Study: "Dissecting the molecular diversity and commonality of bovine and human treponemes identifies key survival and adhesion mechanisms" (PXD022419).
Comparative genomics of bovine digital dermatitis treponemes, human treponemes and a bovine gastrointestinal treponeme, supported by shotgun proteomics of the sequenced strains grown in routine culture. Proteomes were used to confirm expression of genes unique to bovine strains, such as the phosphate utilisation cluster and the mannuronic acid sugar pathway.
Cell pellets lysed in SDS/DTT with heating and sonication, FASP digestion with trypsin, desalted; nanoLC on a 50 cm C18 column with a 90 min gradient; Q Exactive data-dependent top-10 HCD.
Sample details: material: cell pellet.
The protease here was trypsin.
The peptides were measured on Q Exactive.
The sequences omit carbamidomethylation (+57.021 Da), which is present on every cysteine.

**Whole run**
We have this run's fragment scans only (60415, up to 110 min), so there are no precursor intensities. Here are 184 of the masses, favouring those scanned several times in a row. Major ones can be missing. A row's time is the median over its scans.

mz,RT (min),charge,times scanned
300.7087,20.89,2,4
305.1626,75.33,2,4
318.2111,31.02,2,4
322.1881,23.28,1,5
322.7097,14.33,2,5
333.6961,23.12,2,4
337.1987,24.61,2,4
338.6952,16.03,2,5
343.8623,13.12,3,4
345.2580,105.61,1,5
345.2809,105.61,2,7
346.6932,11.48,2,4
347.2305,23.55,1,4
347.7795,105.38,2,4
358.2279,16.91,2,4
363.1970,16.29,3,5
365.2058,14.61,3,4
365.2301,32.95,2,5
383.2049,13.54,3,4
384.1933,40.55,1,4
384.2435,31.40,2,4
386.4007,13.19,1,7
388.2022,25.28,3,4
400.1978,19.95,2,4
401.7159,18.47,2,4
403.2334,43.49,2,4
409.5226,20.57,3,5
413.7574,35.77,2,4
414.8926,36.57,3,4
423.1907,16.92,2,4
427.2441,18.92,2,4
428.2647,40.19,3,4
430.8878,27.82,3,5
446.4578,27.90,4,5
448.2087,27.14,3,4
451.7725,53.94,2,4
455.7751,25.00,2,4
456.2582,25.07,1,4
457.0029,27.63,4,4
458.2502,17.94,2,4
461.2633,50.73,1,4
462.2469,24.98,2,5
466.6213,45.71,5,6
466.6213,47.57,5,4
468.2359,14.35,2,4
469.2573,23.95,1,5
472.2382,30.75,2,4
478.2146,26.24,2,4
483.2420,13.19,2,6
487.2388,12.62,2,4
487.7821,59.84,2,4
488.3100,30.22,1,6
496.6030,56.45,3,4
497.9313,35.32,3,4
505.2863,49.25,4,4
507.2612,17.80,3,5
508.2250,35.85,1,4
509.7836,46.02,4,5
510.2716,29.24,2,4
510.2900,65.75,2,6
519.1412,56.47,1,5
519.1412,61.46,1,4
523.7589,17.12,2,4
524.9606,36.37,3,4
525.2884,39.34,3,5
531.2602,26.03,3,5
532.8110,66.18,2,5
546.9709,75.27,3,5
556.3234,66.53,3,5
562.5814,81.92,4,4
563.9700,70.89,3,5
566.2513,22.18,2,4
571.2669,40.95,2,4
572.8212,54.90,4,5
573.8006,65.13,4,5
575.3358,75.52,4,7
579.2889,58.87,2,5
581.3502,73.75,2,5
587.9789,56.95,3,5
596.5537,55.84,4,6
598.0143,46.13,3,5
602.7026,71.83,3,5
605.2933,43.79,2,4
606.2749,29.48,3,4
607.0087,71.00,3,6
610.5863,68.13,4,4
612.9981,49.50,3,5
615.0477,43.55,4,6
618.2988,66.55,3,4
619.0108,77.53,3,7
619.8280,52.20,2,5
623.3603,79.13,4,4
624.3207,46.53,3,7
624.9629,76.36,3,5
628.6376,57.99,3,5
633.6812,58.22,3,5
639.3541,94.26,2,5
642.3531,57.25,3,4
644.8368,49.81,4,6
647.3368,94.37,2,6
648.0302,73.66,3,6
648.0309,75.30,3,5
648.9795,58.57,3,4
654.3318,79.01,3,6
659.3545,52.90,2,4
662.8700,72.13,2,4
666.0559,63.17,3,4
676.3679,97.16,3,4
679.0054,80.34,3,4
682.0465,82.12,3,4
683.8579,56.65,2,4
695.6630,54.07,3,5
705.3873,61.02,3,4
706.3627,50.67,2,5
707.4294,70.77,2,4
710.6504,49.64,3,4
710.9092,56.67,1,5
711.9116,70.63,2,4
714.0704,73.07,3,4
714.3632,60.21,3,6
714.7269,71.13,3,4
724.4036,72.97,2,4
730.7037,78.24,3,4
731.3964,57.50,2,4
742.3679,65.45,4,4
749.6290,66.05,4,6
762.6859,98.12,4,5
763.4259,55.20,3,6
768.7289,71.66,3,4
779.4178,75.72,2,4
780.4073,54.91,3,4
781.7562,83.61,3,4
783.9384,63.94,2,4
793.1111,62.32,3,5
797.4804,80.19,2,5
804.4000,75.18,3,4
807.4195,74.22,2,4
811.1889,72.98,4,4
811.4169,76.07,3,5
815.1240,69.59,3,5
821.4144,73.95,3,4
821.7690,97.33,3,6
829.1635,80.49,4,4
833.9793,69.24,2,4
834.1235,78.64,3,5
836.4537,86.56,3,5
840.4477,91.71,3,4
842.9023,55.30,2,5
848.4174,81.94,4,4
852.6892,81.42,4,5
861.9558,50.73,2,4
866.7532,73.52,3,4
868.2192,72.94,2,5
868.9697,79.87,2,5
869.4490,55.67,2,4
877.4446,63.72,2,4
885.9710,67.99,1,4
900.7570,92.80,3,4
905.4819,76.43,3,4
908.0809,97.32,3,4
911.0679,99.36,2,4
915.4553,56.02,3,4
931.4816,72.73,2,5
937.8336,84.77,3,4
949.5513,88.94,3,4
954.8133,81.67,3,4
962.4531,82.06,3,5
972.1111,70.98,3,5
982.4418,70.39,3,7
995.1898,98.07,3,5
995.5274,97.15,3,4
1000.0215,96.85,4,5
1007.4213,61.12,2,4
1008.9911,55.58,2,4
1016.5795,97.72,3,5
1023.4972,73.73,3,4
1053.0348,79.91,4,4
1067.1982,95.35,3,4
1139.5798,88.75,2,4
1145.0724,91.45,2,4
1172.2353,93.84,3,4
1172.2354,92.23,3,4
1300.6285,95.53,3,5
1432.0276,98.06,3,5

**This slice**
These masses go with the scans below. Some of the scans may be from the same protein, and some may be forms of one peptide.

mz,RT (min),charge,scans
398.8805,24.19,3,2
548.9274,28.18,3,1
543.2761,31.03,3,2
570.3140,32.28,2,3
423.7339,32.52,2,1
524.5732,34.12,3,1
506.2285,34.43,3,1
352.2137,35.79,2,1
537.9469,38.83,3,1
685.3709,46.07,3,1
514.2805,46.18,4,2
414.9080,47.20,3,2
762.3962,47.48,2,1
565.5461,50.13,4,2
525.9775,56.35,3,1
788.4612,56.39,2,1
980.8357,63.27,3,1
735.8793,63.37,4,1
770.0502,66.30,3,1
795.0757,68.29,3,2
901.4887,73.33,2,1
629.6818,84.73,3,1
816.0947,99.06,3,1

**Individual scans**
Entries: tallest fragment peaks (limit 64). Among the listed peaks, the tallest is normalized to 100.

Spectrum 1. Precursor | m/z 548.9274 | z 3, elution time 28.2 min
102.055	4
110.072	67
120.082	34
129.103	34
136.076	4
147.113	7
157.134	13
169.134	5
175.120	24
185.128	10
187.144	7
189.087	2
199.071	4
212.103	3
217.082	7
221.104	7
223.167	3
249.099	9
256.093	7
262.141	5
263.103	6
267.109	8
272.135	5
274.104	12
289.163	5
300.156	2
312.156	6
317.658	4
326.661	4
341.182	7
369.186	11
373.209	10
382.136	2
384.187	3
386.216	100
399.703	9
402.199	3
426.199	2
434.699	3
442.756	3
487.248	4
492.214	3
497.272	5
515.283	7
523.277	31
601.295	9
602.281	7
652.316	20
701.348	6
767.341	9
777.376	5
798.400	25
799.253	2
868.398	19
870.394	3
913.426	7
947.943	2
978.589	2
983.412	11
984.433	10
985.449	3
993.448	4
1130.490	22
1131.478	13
Candidate peptides:
* KGDTIFDTDEHPNR 0.99
From: Acetyl-CoA C-acetyltransferase (atoB, A0A0B7GYD1, Treponema phagedenis)
Ions assigned: 175.12 y1 | 289.16 y2 | 386.22 y3 | 523.28 y4 | 262.14 y4^2 | 652.32 y5 | 326.66 y5^2 | 767.34 y6 | 868.40 y7 | 434.70 y7^2 | 983.41 y8 | 492.21 y8^2 | 1130.49 y9 | 402.20 b4 | 515.28 b5 | 777.38 b7 | 993.45 b9 | 272.14 y2-NH3 | 369.19 y3-NH3 | 317.66 y5-H2O^2 | 384.19 b4-H2O | 497.27 b5-H2O | 189.09 internal DT-CO | 199.07 internal DT-H2O | 212.10 internal PN | 217.08 internal DT | 249.10 internal EH-H2O | 256.09 internal GDT-H2O | 263.10 internal FD | 267.11 internal EH | 274.10 internal GDT | 382.14 internal DEH | 102.06 imm(E) | 110.07 imm(H) | 120.08 imm(F)
Likely also present: IADPVDNPEK/2 at m/z 549.28, with 147.11 y1 | 185.13 b2 | 300.16 b3 | 373.21 y3 | 487.25 y4 | 602.28 y5 | 701.35 y6 | 798.40 y7 | 913.43 y8

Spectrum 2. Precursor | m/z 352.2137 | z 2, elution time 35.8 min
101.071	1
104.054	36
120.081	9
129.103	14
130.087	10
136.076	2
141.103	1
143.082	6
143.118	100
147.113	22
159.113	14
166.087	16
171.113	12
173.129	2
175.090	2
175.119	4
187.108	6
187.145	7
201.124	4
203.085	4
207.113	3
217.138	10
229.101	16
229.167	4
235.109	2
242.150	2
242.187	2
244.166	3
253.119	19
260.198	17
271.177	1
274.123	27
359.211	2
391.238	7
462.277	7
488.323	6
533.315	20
Candidate peptides:
* GIAAMIK 0.99
From: Methyl-accepting chemotaxis protein (TPHV1_140004, A0A0B7GWQ4, Treponema phagedenis)
Ions assigned: 147.11 y1 | 260.20 y2 | 391.24 y3 | 462.28 y4 | 533.32 y5 | 171.11 b2 | 242.15 b3 | 129.10 y1-H2O | 130.09 y1-NH3 | 242.19 y2-H2O | 143.12 a2 | 143.08 internal AA | 175.09 internal AM-CO | 203.09 internal AM | 274.12 internal AAM | 104.05 imm(M)

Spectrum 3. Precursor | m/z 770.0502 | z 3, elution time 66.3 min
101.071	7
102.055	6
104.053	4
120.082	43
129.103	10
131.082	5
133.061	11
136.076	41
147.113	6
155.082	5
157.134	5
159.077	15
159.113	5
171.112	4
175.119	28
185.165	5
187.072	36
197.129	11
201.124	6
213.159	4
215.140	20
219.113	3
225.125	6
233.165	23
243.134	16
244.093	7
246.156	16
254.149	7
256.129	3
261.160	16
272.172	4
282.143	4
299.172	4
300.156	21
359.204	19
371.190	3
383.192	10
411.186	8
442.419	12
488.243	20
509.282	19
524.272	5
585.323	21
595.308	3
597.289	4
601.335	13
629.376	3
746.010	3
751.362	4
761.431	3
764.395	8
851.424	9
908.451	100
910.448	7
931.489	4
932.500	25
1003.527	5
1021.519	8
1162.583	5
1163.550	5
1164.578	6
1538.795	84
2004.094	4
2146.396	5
Candidate peptides:
* ELGEIASSVSADQLGSYLESPR 0.99
From: Transporter, major facilitator family protein (TPHV1_70039, A0A0B7H2I4, Treponema phagedenis)
Ions assigned: 175.12 y1 | 272.17 y2 | 359.20 y3 | 488.24 y4 | 601.34 y5 | 764.40 y6 | 851.42 y7 | 908.45 y8 | 243.13 b2 | 300.16 b3 | 1003.53 y9-H2O | 225.13 b2-H2O | 282.14 b3-H2O | 411.19 b4-H2O | 524.27 b5-H2O | 595.31 b6-H2O | 102.06 a1 | 215.14 a2 | 131.08 internal AS-CO | 159.08 internal AS | 171.11 internal LG | 187.07 internal GE | 244.09 internal DQ | 299.17 internal QLG | 371.19 internal GEIA | 101.07 imm(Q) | 136.08 imm(Y)

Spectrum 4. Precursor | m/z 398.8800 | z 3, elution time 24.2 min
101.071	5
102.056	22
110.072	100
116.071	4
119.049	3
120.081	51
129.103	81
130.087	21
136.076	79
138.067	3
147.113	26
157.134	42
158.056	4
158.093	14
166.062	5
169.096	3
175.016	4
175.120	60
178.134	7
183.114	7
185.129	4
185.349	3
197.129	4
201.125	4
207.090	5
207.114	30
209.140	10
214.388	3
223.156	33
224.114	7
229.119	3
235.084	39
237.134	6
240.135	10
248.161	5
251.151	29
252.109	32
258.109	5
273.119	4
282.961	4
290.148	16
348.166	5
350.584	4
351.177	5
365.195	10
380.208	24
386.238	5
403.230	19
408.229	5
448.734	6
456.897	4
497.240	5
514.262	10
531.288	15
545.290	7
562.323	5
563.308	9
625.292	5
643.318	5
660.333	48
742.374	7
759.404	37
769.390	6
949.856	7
Candidate peptides:
* ALNHVEQIDR 0.99
From: Methyl-accepting chemotaxis protein (TPHV1_140004, A0A0B7GWQ4, Treponema phagedenis)
Ions assigned: 175.12 y1 | 290.15 y2 | 403.23 y3 | 531.29 y4 | 660.33 y5 | 759.40 y6 | 380.21 y6^2 | 448.73 y7^2 | 185.13 b2 | 158.09 y1-NH3 | 273.12 y2-NH3 | 514.26 y4-NH3 | 742.37 y6-NH3 | 497.24 y8-NH3^2 | 157.13 a2 | 351.18 internal NHV | 365.20 internal LNH | 101.07 imm(Q) | 102.06 imm(E) | 110.07 imm(H)

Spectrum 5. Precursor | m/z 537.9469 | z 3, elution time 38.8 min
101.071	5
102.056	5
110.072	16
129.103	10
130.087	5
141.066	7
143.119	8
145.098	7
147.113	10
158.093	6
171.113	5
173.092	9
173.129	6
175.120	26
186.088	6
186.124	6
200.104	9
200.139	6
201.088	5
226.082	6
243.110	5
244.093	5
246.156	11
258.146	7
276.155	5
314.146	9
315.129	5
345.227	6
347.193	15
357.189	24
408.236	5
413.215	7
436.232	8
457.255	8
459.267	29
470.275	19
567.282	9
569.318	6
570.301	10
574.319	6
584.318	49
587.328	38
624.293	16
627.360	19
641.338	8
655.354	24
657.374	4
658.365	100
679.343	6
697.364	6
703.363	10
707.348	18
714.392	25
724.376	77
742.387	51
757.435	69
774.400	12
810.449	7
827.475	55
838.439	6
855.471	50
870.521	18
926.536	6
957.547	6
Candidate peptides:
* ANIHMGITAENIAEK 0.90
From: Acetyl-CoA C-acetyltransferase (atoB, A0A0B7GYD1, Treponema phagedenis)
Ions assigned: 147.11 y1 | 276.16 y2 | 347.19 y3 | 574.32 y5 | 703.36 y6 | 774.40 y7 | 186.09 b2 | 436.23 b4 | 624.29 b6 | 129.10 y1-H2O | 130.09 y1-NH3 | 258.15 y2-H2O | 158.09 a2 | 408.24 a4 | 102.06 imm(E) | 110.07 imm(H)
Likely also present: RAELNASLVAQNVAR/3 at m/z 537.97, with 175.12 y1 | 246.16 y2 | 345.23 y3 | 357.19 b3 | 459.27 y4 | 470.28 b4 | 584.32 b5 | 587.33 y5 | 655.35 b6 | 658.37 y6 | 742.39 b7 | 757.44 y7 | 855.47 b8 | 870.52 y8 | 957.55 y9

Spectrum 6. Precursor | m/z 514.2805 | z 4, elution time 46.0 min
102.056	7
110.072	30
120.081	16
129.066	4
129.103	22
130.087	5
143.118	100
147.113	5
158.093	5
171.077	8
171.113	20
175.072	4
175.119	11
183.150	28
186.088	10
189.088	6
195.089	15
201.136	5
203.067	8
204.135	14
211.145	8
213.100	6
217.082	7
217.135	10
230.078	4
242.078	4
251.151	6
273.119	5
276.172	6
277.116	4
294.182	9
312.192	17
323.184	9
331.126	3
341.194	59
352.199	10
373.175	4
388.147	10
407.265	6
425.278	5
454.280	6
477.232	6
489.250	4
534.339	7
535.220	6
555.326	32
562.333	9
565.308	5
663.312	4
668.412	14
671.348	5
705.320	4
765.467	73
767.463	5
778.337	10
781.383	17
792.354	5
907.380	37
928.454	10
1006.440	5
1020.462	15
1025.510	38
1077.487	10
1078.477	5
Candidate peptides:
* AVDSGQFKDEIVPITIHGK 0.99
From: Acetyl-CoA C-acetyltransferase (atoB, A0A0B7GYD1, Treponema phagedenis)
Ions assigned: 147.11 y1 | 204.14 y2 | 341.19 y3 | 454.28 y4 | 555.33 y5 | 668.41 y6 | 765.47 y7 | 171.11 b2 | 373.18 b4 | 705.32 b7 | 1077.49 b10 | 129.10 y1-H2O | 130.09 y1-NH3 | 323.18 y3-H2O | 143.12 a2 | 158.09 internal GQ-CO | 175.07 internal DS-CO | 183.15 internal PI-CO | 186.09 internal GQ | 195.09 internal HG | 203.07 internal DS | 211.15 internal PI | 251.15 internal IH | 273.12 internal SGQ | 276.17 internal FK | 294.18 internal PIT-H2O | 312.19 internal PIT | 352.20 internal TIH | 388.15 internal DSGQ | 425.28 internal PITI | 562.33 internal PITIH | 102.06 imm(E) | 110.07 imm(H) | 120.08 imm(F)
Likely also present: TDNAIPFSEFKDR/3 at m/z 513.92, with 175.12 y1 | 217.08 b2 | 331.13 b3 | 565.31 y4 | 781.38 y6 | 928.45 y7 | 1025.51 y8

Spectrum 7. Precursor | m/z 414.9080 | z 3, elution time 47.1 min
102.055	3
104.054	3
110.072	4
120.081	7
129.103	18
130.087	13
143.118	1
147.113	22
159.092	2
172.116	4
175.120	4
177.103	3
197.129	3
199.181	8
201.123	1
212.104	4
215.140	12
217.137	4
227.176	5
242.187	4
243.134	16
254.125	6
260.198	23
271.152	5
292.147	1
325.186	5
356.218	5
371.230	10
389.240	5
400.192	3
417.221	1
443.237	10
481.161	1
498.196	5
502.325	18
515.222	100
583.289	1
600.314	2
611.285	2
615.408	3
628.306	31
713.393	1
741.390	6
Candidate peptides:
* NREDLLLELK 0.99
From: Transporter, major facilitator family protein (TPHV1_70039, A0A0B7H2I4, Treponema phagedenis)
Ions assigned: 147.11 y1 | 260.20 y2 | 389.24 y3 | 502.33 y4 | 615.41 y5 | 271.15 b2 | 400.19 b3 | 515.22 b4 | 628.31 b5 | 741.39 b6 | 129.10 y1-H2O | 130.09 y1-NH3 | 242.19 y2-H2O | 371.23 y3-H2O | 254.13 b2-NH3 | 498.20 b4-NH3 | 611.29 b5-NH3 | 600.31 a5 | 713.39 a6 | 199.18 internal LL-CO | 215.14 internal LE-CO | 227.18 internal LL | 243.13 internal LE | 356.22 internal LLE | 102.06 imm(E)

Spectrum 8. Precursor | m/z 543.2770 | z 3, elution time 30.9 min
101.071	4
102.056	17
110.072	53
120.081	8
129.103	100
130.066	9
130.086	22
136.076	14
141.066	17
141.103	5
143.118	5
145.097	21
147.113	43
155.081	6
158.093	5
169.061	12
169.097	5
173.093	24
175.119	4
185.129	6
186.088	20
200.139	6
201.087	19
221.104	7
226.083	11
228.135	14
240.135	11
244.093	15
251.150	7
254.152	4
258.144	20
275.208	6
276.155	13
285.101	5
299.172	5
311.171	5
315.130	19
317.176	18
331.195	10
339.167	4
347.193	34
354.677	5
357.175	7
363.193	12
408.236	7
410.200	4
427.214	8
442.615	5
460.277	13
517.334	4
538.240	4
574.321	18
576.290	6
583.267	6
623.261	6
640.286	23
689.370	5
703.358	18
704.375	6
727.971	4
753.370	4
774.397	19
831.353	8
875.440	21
Relative to scan 5, this peptide measures about 15.99 Da heavier. Recurring here: scan 5's b2, y1, y2, y3, y5, y6 and y7. Shifted by that mass: scan 5's b6 to 640.29.
Candidate peptides:
* ANIHM[+15.9949]GITAENIAEK 0.99
From: Acetyl-CoA C-acetyltransferase (atoB, A0A0B7GYD1, Treponema phagedenis)
Ions assigned: 147.11 y1 | 276.16 y2 | 347.19 y3 | 460.28 y4 | 574.32 y5 | 703.36 y6 | 774.40 y7 | 875.44 y8 | 186.09 b2 | 299.17 b3 | 583.27 b5 | 640.29 b6 | 753.37 b7 | 129.10 y1-H2O | 130.09 y1-NH3 | 258.14 y2-H2O | 130.07 y2-NH3^2 | 169.06 b2-NH3 | 576.29 b6-CH4SO | 623.26 b6-NH3 | 689.37 b7-CH4SO | 158.09 a2 | 145.10 internal TA-CO | 155.08 internal TA-H2O | 173.09 internal TA | 185.13 internal IA | 200.14 internal NI-CO | 201.09 internal AE | 226.08 internal EN-H2O | 228.14 internal NI | 244.09 internal EN | 251.15 internal IH | 285.10 internal HM[+15.9949] | 315.13 internal AEN | 339.17 internal ENI-H2O | 357.18 internal ENI | 102.06 imm(E) | 110.07 imm(H)

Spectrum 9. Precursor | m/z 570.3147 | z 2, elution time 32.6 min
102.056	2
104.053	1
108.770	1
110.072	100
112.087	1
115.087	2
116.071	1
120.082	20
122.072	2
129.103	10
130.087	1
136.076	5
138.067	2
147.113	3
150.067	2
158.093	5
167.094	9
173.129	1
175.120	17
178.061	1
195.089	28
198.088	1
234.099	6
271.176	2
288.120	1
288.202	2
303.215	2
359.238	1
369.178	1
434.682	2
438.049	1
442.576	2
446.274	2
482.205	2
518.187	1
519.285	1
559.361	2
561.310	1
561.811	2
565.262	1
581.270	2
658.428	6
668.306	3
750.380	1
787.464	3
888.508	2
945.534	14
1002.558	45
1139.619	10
Candidate peptides:
* HGGTEVLSAIR 0.98
From: Methyl-accepting chemotaxis protein (TPHV1_140004, A0A0B7GWQ4, Treponema phagedenis)
Ions assigned: 175.12 y1 | 288.20 y2 | 359.24 y3 | 446.27 y4 | 559.36 y5 | 658.43 y6 | 787.46 y7 | 888.51 y8 | 945.53 y9 | 1002.56 y10 | 195.09 b2 | 482.21 b5 | 581.27 b6 | 158.09 y1-NH3 | 271.18 y2-NH3 | 234.10 b3-H2O | 167.09 a2 | 561.31 precursor-H2O^2 | 1139.62 precursor | 288.12 internal GTE | 102.06 imm(E) | 110.07 imm(H) | 112.09 imm(R-NH3)

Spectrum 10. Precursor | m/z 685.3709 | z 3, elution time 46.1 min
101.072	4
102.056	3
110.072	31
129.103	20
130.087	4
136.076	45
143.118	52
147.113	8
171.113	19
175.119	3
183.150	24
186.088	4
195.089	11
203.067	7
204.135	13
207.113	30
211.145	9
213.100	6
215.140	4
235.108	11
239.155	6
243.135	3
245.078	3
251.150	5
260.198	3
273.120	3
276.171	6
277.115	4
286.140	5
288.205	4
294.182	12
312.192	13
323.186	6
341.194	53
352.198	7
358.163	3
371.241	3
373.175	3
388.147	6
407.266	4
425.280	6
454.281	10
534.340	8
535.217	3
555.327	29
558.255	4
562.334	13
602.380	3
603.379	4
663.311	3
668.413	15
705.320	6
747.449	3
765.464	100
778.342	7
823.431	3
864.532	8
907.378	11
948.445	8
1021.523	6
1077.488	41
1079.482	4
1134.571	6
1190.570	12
The same neutral mass as scan 6, at another charge and at about the same time. Recurring here: that scan's b10, y1, y2, y3, y4, y5, y6 and y7.
Candidate peptides:
* AVDSGQFKDEIVPITIHGK 0.99
From: Acetyl-CoA C-acetyltransferase (atoB, A0A0B7GYD1, Treponema phagedenis)
Ions assigned: 147.11 y1 | 204.14 y2 | 341.19 y3 | 454.28 y4 | 555.33 y5 | 668.41 y6 | 765.46 y7 | 864.53 y8 | 171.11 b2 | 286.14 b3 | 373.18 b4 | 558.26 b6 | 705.32 b7 | 948.45 b9 | 1077.49 b10 | 1190.57 b11 | 129.10 y1-H2O | 130.09 y1-NH3 | 323.19 y3-H2O | 747.45 y7-H2O | 143.12 a2 | 183.15 internal PI-CO | 186.09 internal GQ | 195.09 internal HG | 203.07 internal DS | 211.15 internal PI | 215.14 internal IT | 243.14 internal EI | 245.08 internal DE | 251.15 internal IH | 273.12 internal SGQ | 276.17 internal FK | 294.18 internal PIT-H2O | 312.19 internal PIT | 352.20 internal TIH | 358.16 internal DEI | 388.15 internal DSGQ | 425.28 internal PITI | 562.33 internal PITIH | 101.07 imm(Q) | 102.06 imm(E) | 110.07 imm(H)

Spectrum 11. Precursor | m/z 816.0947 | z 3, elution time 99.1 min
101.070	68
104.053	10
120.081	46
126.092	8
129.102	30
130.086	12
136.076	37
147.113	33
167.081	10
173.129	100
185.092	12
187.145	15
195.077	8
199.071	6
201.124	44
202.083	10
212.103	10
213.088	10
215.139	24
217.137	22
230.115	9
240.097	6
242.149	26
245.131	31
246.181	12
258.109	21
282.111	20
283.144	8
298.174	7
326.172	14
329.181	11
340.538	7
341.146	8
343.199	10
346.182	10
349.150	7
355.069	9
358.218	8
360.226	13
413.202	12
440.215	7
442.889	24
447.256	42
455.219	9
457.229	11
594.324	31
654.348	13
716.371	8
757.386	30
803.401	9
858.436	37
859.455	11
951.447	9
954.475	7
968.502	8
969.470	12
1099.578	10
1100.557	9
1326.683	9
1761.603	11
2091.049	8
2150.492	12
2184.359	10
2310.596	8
Candidate peptides:
* SLQETIMLIDTTLQTYFSNVK at M+1 0.99
From: Methyl-accepting chemotaxis protein (TPHV1_140004, A0A0B7GWQ4, Treponema phagedenis)
Ions assigned: 147.11 y1 | 246.18 y2 | 360.23 y3 | 447.26 y4 | 594.32 y5 | 757.39 y6 | 858.44 y7 | 1099.58 y9 | 201.12 b2 | 329.18 b3 | 803.40 b7 | 129.10 y1-H2O | 130.09 y1-NH3 | 343.20 y3-NH3 | 969.47 y8-NH3 | 440.22 b4-H2O | 654.35 b6-H2O | 173.13 a2 | 187.15 internal TI-CO | 202.08 internal SN | 212.10 internal QT-H2O | 215.14 internal TI | 217.14 internal IM-CO | 230.12 internal QT | 240.10 internal QE-H2O | 242.15 internal LQ | 245.13 internal IM | 258.11 internal QE | 346.18 internal TIM | 349.15 internal FSN | 358.22 internal IML | 101.07 imm(Q) | 104.05 imm(M) | 120.08 imm(F) | 136.08 imm(Y)

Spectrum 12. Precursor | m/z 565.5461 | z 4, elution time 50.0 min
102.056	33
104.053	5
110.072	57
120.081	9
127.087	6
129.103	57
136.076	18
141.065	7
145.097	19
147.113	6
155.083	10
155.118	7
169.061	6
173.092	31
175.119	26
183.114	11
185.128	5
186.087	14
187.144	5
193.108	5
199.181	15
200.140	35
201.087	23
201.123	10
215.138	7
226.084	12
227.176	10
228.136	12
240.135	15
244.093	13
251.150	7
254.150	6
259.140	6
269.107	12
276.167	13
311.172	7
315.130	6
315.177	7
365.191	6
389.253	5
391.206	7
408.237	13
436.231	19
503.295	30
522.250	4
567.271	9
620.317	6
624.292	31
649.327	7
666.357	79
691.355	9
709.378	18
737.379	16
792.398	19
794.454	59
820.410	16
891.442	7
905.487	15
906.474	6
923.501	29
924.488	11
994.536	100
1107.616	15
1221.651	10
Against scan 5, this peptide measures about 647.34 Da heavier. Recurring here: that scan's b2, b4 and b6. Shifted by that mass: that scan's y1 to 794.45 (y6 here), y2 to 923.50 (y7 here), y3 to 994.54 (y8 here), y5 to 1221.65 (y10 here).
Candidate peptides:
* ANIHMGITAENIAEKYNITR 0.99
From: Acetyl-CoA C-acetyltransferase (atoB, A0A0B7GYD1, Treponema phagedenis)
Ions assigned: 175.12 y1 | 276.17 y2 | 389.25 y3 | 503.30 y4 | 666.36 y5 | 794.45 y6 | 923.50 y7 | 994.54 y8 | 1107.62 y9 | 1221.65 y10 | 186.09 b2 | 436.23 b4 | 567.27 b5 | 624.29 b6 | 737.38 b7 | 259.14 y2-NH3 | 649.33 y5-NH3 | 905.49 y7-H2O | 906.47 y7-NH3 | 169.06 b2-NH3 | 820.41 b8-H2O | 891.44 b9-H2O | 408.24 a4 | 709.38 a7 | 145.10 internal TA-CO | 155.08 internal TA-H2O | 173.09 internal TA | 185.13 internal IA | 187.14 internal IT-CO | 200.14 internal NI-CO | 201.09 internal AE | 215.14 internal IT | 226.08 internal EN-H2O | 228.14 internal NI | 244.09 internal EN | 251.15 internal IH | 269.11 internal HM | 315.13 internal AEN | 102.06 imm(E) | 104.05 imm(M) | 110.07 imm(H) | 136.08 imm(Y)

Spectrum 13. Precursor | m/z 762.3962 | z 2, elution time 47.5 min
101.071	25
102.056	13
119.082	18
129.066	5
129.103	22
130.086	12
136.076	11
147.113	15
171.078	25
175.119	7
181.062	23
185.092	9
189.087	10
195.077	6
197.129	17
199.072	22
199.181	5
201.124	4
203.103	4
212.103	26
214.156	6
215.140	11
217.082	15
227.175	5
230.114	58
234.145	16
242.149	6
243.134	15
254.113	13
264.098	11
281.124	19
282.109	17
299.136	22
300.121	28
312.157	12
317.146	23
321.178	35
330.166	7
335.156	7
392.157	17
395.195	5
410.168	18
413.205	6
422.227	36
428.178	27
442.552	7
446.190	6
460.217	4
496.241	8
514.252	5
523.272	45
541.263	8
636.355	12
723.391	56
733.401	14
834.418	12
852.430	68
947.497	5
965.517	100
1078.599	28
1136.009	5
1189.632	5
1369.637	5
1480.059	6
Candidate peptides:
* ESTQIIESLTTSSK 0.99
From: Methyl-accepting chemotaxis protein (TPHV1_140004, A0A0B7GWQ4, Treponema phagedenis)
Ions assigned: 147.11 y1 | 234.15 y2 | 321.18 y3 | 422.23 y4 | 523.27 y5 | 636.36 y6 | 723.39 y7 | 852.43 y8 | 965.52 y9 | 1078.60 y10 | 217.08 b2 | 446.19 b4 | 129.10 y1-H2O | 130.09 y1-NH3 | 834.42 y8-H2O | 947.50 y9-H2O | 1189.63 y11-NH3 | 199.07 b2-H2O | 300.12 b3-H2O | 428.18 b4-H2O | 541.26 b5-H2O | 102.06 a1 | 189.09 a2 | 185.09 internal TT-H2O | 197.13 internal LT-H2O | 199.18 internal II-CO | 201.12 internal SL | 203.10 internal TT | 212.10 internal TQ-H2O | 214.16 internal QI-CO | 215.14 internal LT | 227.18 internal II | 230.11 internal TQ | 242.15 internal QI | 243.13 internal IE | 299.14 internal STQ-H2O | 312.16 internal IES-H2O | 317.15 internal STQ | 330.17 internal IES | 101.07 imm(Q)

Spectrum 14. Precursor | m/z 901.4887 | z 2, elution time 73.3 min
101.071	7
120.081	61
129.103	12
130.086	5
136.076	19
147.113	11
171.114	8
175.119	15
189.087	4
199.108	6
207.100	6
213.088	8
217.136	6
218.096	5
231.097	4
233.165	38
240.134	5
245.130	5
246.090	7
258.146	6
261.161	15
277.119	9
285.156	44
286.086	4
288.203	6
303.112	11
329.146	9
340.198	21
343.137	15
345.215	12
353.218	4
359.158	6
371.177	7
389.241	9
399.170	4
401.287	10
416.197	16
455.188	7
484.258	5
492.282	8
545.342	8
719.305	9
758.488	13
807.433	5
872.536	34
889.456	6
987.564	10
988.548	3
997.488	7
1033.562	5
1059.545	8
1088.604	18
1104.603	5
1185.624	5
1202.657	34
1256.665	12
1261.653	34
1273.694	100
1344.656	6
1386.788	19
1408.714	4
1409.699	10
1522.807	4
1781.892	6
Candidate peptides:
* IGNMIANTDNPFLLLR 0.99
From: Transporter, major facilitator family protein (TPHV1_70039, A0A0B7H2I4, Treponema phagedenis)
Ions assigned: 175.12 y1 | 288.20 y2 | 401.29 y3 | 758.49 y6 | 872.54 y7 | 987.56 y8 | 1088.60 y9 | 1202.66 y10 | 1273.69 y11 | 1386.79 y12 | 171.11 b2 | 285.16 b3 | 416.20 b4 | 1185.62 y10-NH3 | 1256.67 y11-NH3 | 807.43 y14-H2O^2 | 399.17 b4-NH3 | 217.14 internal MI-CO | 218.10 internal NM-CO | 233.17 internal FL-CO | 245.13 internal MI | 246.09 internal NM | 261.16 internal FL | 303.11 internal GNM | 120.08 imm(F)

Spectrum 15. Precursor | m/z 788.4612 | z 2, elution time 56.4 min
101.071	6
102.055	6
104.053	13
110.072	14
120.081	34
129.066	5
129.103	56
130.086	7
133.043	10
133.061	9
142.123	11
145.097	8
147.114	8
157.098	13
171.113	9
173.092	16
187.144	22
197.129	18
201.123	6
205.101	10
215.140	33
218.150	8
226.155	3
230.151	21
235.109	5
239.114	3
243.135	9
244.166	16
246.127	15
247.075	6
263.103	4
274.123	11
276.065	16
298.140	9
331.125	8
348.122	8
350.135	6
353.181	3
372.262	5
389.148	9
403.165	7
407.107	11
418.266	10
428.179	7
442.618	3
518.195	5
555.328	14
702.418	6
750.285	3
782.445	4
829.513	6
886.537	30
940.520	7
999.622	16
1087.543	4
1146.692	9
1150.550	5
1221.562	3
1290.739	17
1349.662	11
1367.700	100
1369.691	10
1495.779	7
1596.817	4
Candidate peptides:
* TAIGSFLGGLSTVKPK 0.99
From: Acetyl-CoA C-acetyltransferase (atoB, A0A0B7GYD1, Treponema phagedenis)
Ions assigned: 147.11 y1 | 244.17 y2 | 372.26 y3 | 829.51 y8 | 886.54 y9 | 999.62 y10 | 1146.69 y11 | 1290.74 y13 | 702.42 y14^2 | 173.09 b2 | 129.10 y1-H2O | 130.09 y1-NH3 | 226.16 y2-H2O | 145.10 a2 | 120.08 imm(F)
Likely also present: ITMDCLELGASDFVTKPSGADSANLHTVAK/4 at m/z 787.89, with 215.14 b2 | 218.15 y2 | 418.27 y4 | 555.33 y5 | 940.52 y9 | 1367.70 y14

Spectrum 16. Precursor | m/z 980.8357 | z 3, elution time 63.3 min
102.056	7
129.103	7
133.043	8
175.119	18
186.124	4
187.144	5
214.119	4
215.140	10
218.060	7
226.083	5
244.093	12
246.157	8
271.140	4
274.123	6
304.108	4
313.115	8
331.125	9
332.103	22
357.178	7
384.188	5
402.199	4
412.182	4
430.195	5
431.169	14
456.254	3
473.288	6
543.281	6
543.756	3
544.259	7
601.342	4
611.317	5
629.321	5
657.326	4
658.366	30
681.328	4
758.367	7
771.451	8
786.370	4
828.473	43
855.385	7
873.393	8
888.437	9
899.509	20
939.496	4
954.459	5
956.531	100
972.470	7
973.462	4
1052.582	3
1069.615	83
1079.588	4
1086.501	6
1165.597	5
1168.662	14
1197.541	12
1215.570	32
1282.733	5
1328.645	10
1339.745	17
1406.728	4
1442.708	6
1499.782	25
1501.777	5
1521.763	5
Candidate peptides:
* ESNVKAEDVNELICGNVLGAGLGQNIAR 0.98
From: Acetyl-CoA C-acetyltransferase (atoB, A0A0B7GYD1, Treponema phagedenis)
Ions assigned: 175.12 y1 | 246.16 y2 | 473.29 y4 | 601.34 y5 | 658.37 y6 | 771.45 y7 | 828.47 y8 | 899.51 y9 | 956.53 y10 | 1069.62 y11 | 1168.66 y12 | 1282.73 y13 | 1339.75 y14 | 1499.78 y15 | 331.13 b3 | 430.20 b4 | 629.32 b6 | 758.37 b7 | 873.39 b8 | 972.47 b9 | 1086.50 b10 | 543.76 b10^2 | 1215.57 b11 | 1328.65 b12 | 456.25 y4-NH3 | 939.50 y10-NH3 | 1052.58 y11-NH3 | 313.12 b3-H2O | 412.18 b4-H2O | 611.32 b6-H2O | 855.39 b8-H2O | 954.46 b9-H2O | 1197.54 b11-H2O | 102.06 a1 | 402.20 a4 | 186.12 internal NV-CO | 214.12 internal NV | 218.06 internal CG | 226.08 internal NE-H2O | 244.09 internal NE | 271.14 internal GNV | 274.12 internal IC | 332.10 internal CGN | 357.18 internal NEL | 431.17 internal CGNV | 133.04 imm(C(cam))

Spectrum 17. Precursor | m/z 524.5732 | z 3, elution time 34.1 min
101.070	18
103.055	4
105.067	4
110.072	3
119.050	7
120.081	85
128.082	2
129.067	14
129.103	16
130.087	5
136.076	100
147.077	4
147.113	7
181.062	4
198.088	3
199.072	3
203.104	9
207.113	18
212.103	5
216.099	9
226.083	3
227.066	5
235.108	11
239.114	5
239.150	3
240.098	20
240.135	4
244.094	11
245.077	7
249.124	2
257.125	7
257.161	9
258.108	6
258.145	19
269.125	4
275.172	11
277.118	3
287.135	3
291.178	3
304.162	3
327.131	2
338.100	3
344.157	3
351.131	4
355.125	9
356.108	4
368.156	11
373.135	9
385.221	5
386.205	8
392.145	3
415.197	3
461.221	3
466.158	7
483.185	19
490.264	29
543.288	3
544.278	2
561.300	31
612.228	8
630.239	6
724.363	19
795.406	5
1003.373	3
Candidate peptides:
* EQQDEFAYASQQK 0.98
From: Acetyl-CoA C-acetyltransferase (atoB, A0A0B7GYD1, Treponema phagedenis)
Ions assigned: 147.11 y1 | 275.17 y2 | 490.26 y4 | 561.30 y5 | 724.36 y6 | 795.41 y7 | 258.11 b2 | 630.24 b5 | 129.10 y1-H2O | 130.09 y1-NH3 | 257.16 y2-H2O | 258.15 y2-NH3 | 385.22 y3-H2O | 386.21 y3-NH3 | 543.29 y5-H2O | 544.28 y5-NH3 | 240.10 b2-H2O | 368.16 b3-H2O | 483.19 b4-H2O | 612.23 b5-H2O | 198.09 internal SQ-H2O | 207.11 internal AY-CO | 216.10 internal SQ | 227.07 internal DE-H2O | 235.11 internal AY | 244.09 internal QD | 245.08 internal DE | 249.12 internal EF-CO | 257.13 internal QQ | 269.13 internal ASQ-H2O | 277.12 internal EF | 287.14 internal ASQ | 344.16 internal SQQ | 355.13 internal QDE-H2O | 373.14 internal QDE | 392.15 internal DEF | 415.20 internal ASQQ | 101.07 imm(Q) | 120.08 imm(F) | 136.08 imm(Y)

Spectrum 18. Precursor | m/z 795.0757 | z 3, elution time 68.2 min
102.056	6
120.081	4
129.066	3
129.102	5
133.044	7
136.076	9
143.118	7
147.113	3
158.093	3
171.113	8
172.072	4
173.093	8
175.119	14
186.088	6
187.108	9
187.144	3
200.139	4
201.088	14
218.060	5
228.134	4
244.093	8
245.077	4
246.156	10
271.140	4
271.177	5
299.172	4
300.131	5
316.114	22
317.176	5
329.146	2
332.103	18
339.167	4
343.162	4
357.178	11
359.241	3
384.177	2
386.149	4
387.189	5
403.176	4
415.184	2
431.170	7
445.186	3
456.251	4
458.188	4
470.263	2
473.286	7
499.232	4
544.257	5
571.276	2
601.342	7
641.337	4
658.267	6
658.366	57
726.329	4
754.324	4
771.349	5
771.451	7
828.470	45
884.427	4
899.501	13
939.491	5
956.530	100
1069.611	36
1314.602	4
Compared with scan 16, the neutral mass is about 557.28 Da lighter. Recurring here: that scan's y4, y5, y6, y7, y8, y9, y10 and y11. Shifted by that mass: scan 16's b7 to 201.09 (b2 here), b8 to 316.11 (b3 here), b9 to 415.18 (b4 here), b12 to 771.35 (b7 here).
Candidate peptides:
* AEDVNELICGNVLGAGLGQNIAR 0.99
From: Acetyl-CoA C-acetyltransferase (atoB, A0A0B7GYD1, Treponema phagedenis)
Ions assigned: 175.12 y1 | 246.16 y2 | 359.24 y3 | 473.29 y4 | 601.34 y5 | 658.37 y6 | 771.45 y7 | 828.47 y8 | 899.50 y9 | 956.53 y10 | 1069.61 y11 | 201.09 b2 | 316.11 b3 | 415.18 b4 | 658.27 b6 | 771.35 b7 | 884.43 b8 | 1314.60 b12 | 158.09 y1-NH3 | 456.25 y4-NH3 | 641.34 y6-NH3 | 939.49 y10-NH3 | 470.26 y10-NH3^2 | 754.32 b7-NH3 | 173.09 a2 | 387.19 a4 | 129.07 internal GA | 143.12 internal LG-CO | 171.11 internal LG | 172.07 internal GN | 186.09 internal GQ | 200.14 internal NI-CO | 218.06 internal CG | 228.13 internal NI | 244.09 internal NE | 245.08 internal ED | 271.14 internal GNV | 299.17 internal LGQ | 300.13 internal GQN | 329.15 internal DVN | 332.10 internal CGN | 339.17 internal NEL-H2O | 343.16 internal VNE | 357.18 internal NEL | 431.17 internal CGNV | 445.19 internal ICGN | 458.19 internal EDVN | 102.06 imm(E) | 133.04 imm(C(cam))

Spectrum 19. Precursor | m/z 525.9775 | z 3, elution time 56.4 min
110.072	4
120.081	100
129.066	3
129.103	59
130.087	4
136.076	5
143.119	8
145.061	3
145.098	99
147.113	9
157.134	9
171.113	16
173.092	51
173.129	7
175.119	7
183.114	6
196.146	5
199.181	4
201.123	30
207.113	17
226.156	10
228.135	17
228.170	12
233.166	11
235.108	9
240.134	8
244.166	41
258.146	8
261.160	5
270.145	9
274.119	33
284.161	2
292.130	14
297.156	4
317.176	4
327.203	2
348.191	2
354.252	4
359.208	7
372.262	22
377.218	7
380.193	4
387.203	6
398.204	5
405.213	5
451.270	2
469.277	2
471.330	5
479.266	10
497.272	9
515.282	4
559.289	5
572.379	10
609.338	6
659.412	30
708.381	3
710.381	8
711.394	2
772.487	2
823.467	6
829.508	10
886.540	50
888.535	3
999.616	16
Same neutral mass as scan 15, in a different charge state and at about the same time. The peaks in common include that scan's b2, y1, y2, y3, y9 and y10.
Candidate peptides:
* TAIGSFLGGLSTVKPK 0.99
From: Acetyl-CoA C-acetyltransferase (atoB, A0A0B7GYD1, Treponema phagedenis)
Ions assigned: 147.11 y1 | 244.17 y2 | 372.26 y3 | 471.33 y4 | 572.38 y5 | 659.41 y6 | 772.49 y7 | 886.54 y9 | 999.62 y10 | 173.09 b2 | 129.10 y1-H2O | 130.09 y1-NH3 | 226.16 y2-H2O | 354.25 y3-H2O | 559.29 b6-H2O | 145.10 a2 | 143.12 internal IG-CO | 145.06 internal GS | 171.11 internal IG | 173.13 internal LS-CO | 183.11 internal LS-H2O | 201.12 internal LS | 207.11 internal SF-CO | 228.14 internal LGG | 228.17 internal VK | 233.17 internal FL-CO | 235.11 internal SF | 240.13 internal IGS-H2O | 258.15 internal IGS | 261.16 internal FL | 274.12 internal GSF-H2O | 292.13 internal GSF | 348.19 internal SFL | 405.21 internal IGSF | 120.08 imm(F)

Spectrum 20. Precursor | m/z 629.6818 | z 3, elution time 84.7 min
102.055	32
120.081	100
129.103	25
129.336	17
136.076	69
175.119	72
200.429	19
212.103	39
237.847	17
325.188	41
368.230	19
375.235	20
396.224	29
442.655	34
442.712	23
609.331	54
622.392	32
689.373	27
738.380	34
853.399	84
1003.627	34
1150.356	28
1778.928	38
Candidate peptides:
* APNILLIDALDESFSLR 0.90
From: Transporter, major facilitator family protein (TPHV1_70039, A0A0B7H2I4, Treponema phagedenis)
Ions assigned: 175.12 y1 | 375.24 y3 | 609.33 y5 | 738.38 y6 | 853.40 y7 | 396.22 b4 | 622.39 b6 | 368.23 a4 | 212.10 internal PN | 325.19 internal PNI | 102.06 imm(E) | 120.08 imm(F)

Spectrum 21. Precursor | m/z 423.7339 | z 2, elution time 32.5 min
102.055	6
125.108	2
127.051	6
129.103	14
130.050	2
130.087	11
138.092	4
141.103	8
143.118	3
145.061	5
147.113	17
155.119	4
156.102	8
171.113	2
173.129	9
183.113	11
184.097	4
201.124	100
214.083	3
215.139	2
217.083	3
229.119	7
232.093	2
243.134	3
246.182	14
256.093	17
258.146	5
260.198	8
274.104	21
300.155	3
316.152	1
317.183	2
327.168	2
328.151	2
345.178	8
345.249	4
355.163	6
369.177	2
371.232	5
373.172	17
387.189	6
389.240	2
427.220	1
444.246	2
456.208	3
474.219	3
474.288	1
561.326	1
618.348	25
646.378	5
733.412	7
Candidate peptides:
* DLGSEVVK 0.99
From: Acetyl-CoA C-acetyltransferase (atoB, A0A0B7GYD1, Treponema phagedenis)
Ions assigned: 147.11 y1 | 246.18 y2 | 345.25 y3 | 561.33 y5 | 618.35 y6 | 229.12 b2 | 373.17 b4 | 129.10 y1-H2O | 130.09 y1-NH3 | 355.16 b4-H2O | 201.12 a2 | 258.15 a3 | 345.18 a4 | 127.05 internal GS-H2O | 143.12 internal LG-CO | 145.06 internal GS | 171.11 internal LG | 217.08 internal SE | 256.09 internal GSE-H2O | 274.10 internal GSE | 316.15 internal SEV | 387.19 internal LGSE | 102.06 imm(E)

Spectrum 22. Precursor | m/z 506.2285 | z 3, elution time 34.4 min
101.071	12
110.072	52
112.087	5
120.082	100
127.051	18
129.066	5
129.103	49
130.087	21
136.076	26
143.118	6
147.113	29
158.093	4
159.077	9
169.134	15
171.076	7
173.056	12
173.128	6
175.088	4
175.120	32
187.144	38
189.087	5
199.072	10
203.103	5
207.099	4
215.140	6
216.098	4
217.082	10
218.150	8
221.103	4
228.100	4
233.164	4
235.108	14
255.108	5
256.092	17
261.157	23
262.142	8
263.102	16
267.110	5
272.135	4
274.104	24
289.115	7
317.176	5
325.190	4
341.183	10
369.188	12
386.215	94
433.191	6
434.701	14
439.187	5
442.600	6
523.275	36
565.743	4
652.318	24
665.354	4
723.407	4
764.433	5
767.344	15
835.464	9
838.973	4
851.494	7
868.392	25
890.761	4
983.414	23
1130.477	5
Compared with scan 1, the neutral mass is about 128.10 Da lighter. The peaks in common include that scan's y4, y4^2, y5, y6, y7, y7^2, y8 and y9. Moved by the same mass: scan 1's b4 to 274.10 (b3 here).
Candidate peptides:
* GDTIFDTDEHPNR 0.99
From: Acetyl-CoA C-acetyltransferase (atoB, A0A0B7GYD1, Treponema phagedenis)
Ions assigned: 175.12 y1 | 386.22 y3 | 523.28 y4 | 262.14 y4^2 | 652.32 y5 | 767.34 y6 | 868.39 y7 | 434.70 y7^2 | 983.41 y8 | 1130.48 y9 | 565.74 y9^2 | 173.06 b2 | 274.10 b3 | 158.09 y1-NH3 | 272.14 y2-NH3 | 369.19 y3-NH3 | 256.09 b3-H2O | 187.14 internal TI-CO | 189.09 internal DT-CO | 199.07 internal DT-H2O | 215.14 internal TI | 217.08 internal DT | 235.11 internal FD-CO | 263.10 internal FD | 267.11 internal EH | 110.07 imm(H) | 112.09 imm(R-NH3) | 120.08 imm(F)

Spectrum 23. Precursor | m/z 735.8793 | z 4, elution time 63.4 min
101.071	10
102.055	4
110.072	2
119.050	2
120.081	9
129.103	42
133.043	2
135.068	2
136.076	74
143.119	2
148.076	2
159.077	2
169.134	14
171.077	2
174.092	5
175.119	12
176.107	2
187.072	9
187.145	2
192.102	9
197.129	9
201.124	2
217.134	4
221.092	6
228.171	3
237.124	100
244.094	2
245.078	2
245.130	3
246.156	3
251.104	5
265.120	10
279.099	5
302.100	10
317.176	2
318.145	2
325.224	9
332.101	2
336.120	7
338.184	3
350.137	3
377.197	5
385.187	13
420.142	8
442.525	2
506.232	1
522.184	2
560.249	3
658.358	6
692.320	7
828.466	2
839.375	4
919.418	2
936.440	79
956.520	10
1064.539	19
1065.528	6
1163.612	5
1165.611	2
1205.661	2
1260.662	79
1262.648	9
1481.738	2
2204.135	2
Same neutral mass as scan 16, at another charge and at about the same time. Recurring here: that scan's y1, y2, y6, y8 and y10.
Candidate peptides:
* ESNVKAEDVNELICGNVLGAGLGQNIAR 0.60
From: Acetyl-CoA C-acetyltransferase (atoB, A0A0B7GYD1, Treponema phagedenis), if the peptide is right
Ions assigned: 175.12 y1 | 246.16 y2 | 658.36 y6 | 828.47 y8 | 956.52 y10 | 936.44 b17^2 | 102.06 a1 | 101.07 imm(Q) | 133.04 imm(C(cam))

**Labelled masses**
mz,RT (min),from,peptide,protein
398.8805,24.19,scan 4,ALNHVEQIDR,Methyl-accepting chemotaxis protein (A0A0B7GWQ4)
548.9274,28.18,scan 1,KGDTIFDTDEHPNR,atoB
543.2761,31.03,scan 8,ANIHM[+15.9949]GITAENIAEK,atoB
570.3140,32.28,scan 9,HGGTEVLSAIR,Methyl-accepting chemotaxis protein (A0A0B7GWQ4)
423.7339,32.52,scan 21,DLGSEVVK,atoB
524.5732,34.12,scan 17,EQQDEFAYASQQK,atoB
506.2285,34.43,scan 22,GDTIFDTDEHPNR,atoB
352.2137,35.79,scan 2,GIAAMIK,Methyl-accepting chemotaxis protein (A0A0B7GWQ4)
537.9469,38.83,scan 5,ANIHMGITAENIAEK,atoB
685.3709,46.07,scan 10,AVDSGQFKDEIVPITIHGK,atoB
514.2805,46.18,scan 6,AVDSGQFKDEIVPITIHGK,atoB
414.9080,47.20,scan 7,NREDLLLELK,"Transporter, major facilitator family protein (A0A0B7H2I4)"
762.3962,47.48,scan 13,ESTQIIESLTTSSK,Methyl-accepting chemotaxis protein (A0A0B7GWQ4)
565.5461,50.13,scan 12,ANIHMGITAENIAEKYNITR,atoB
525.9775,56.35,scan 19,TAIGSFLGGLSTVKPK,atoB
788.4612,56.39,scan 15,TAIGSFLGGLSTVKPK,atoB
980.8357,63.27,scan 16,ESNVKAEDVNELICGNVLGAGLGQNIAR,atoB
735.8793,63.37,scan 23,ESNVKAEDVNELICGNVLGAGLGQNIAR (uncertain),"atoB, if the peptide is right"
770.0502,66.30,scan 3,ELGEIASSVSADQLGSYLESPR,"Transporter, major facilitator family protein (A0A0B7H2I4)"
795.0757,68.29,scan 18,AEDVNELICGNVLGAGLGQNIAR,atoB
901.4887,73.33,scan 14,IGNMIANTDNPFLLLR,"Transporter, major facilitator family protein (A0A0B7H2I4)"
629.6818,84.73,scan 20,APNILLIDALDESFSLR,"Transporter, major facilitator family protein (A0A0B7H2I4)"
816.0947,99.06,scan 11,SLQETIMLIDTTLQTYFSNVK at M+1,Methyl-accepting chemotaxis protein (A0A0B7GWQ4)

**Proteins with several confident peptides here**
- Scans 1, 5, 6, 8, 10, 12, 15, 16, 17, 18, 19, 21 and 22: 10 peptides of Acetyl-CoA C-acetyltransferase (atoB, A0A0B7GYD1, Treponema phagedenis). These scans cover residues 14-37, 42-69, 156-188 and 192-224 of its 404 residues. Scan 23 may belong here too.
- Scans 2, 4, 9, 11 and 13: 5 peptides of Methyl-accepting chemotaxis protein (TPHV1_140004, A0A0B7GWQ4, Treponema phagedenis). These scans cover residues 77-97, 607-627, 643-652 and 659-669 of its 750 residues.
- Scans 3, 7, 14 and 20: 4 peptides of Transporter, major facilitator family protein (TPHV1_70039, A0A0B7H2I4, Treponema phagedenis). These scans cover residues 488-509, 530-539, 596-611 and 672-688 of its 766 residues.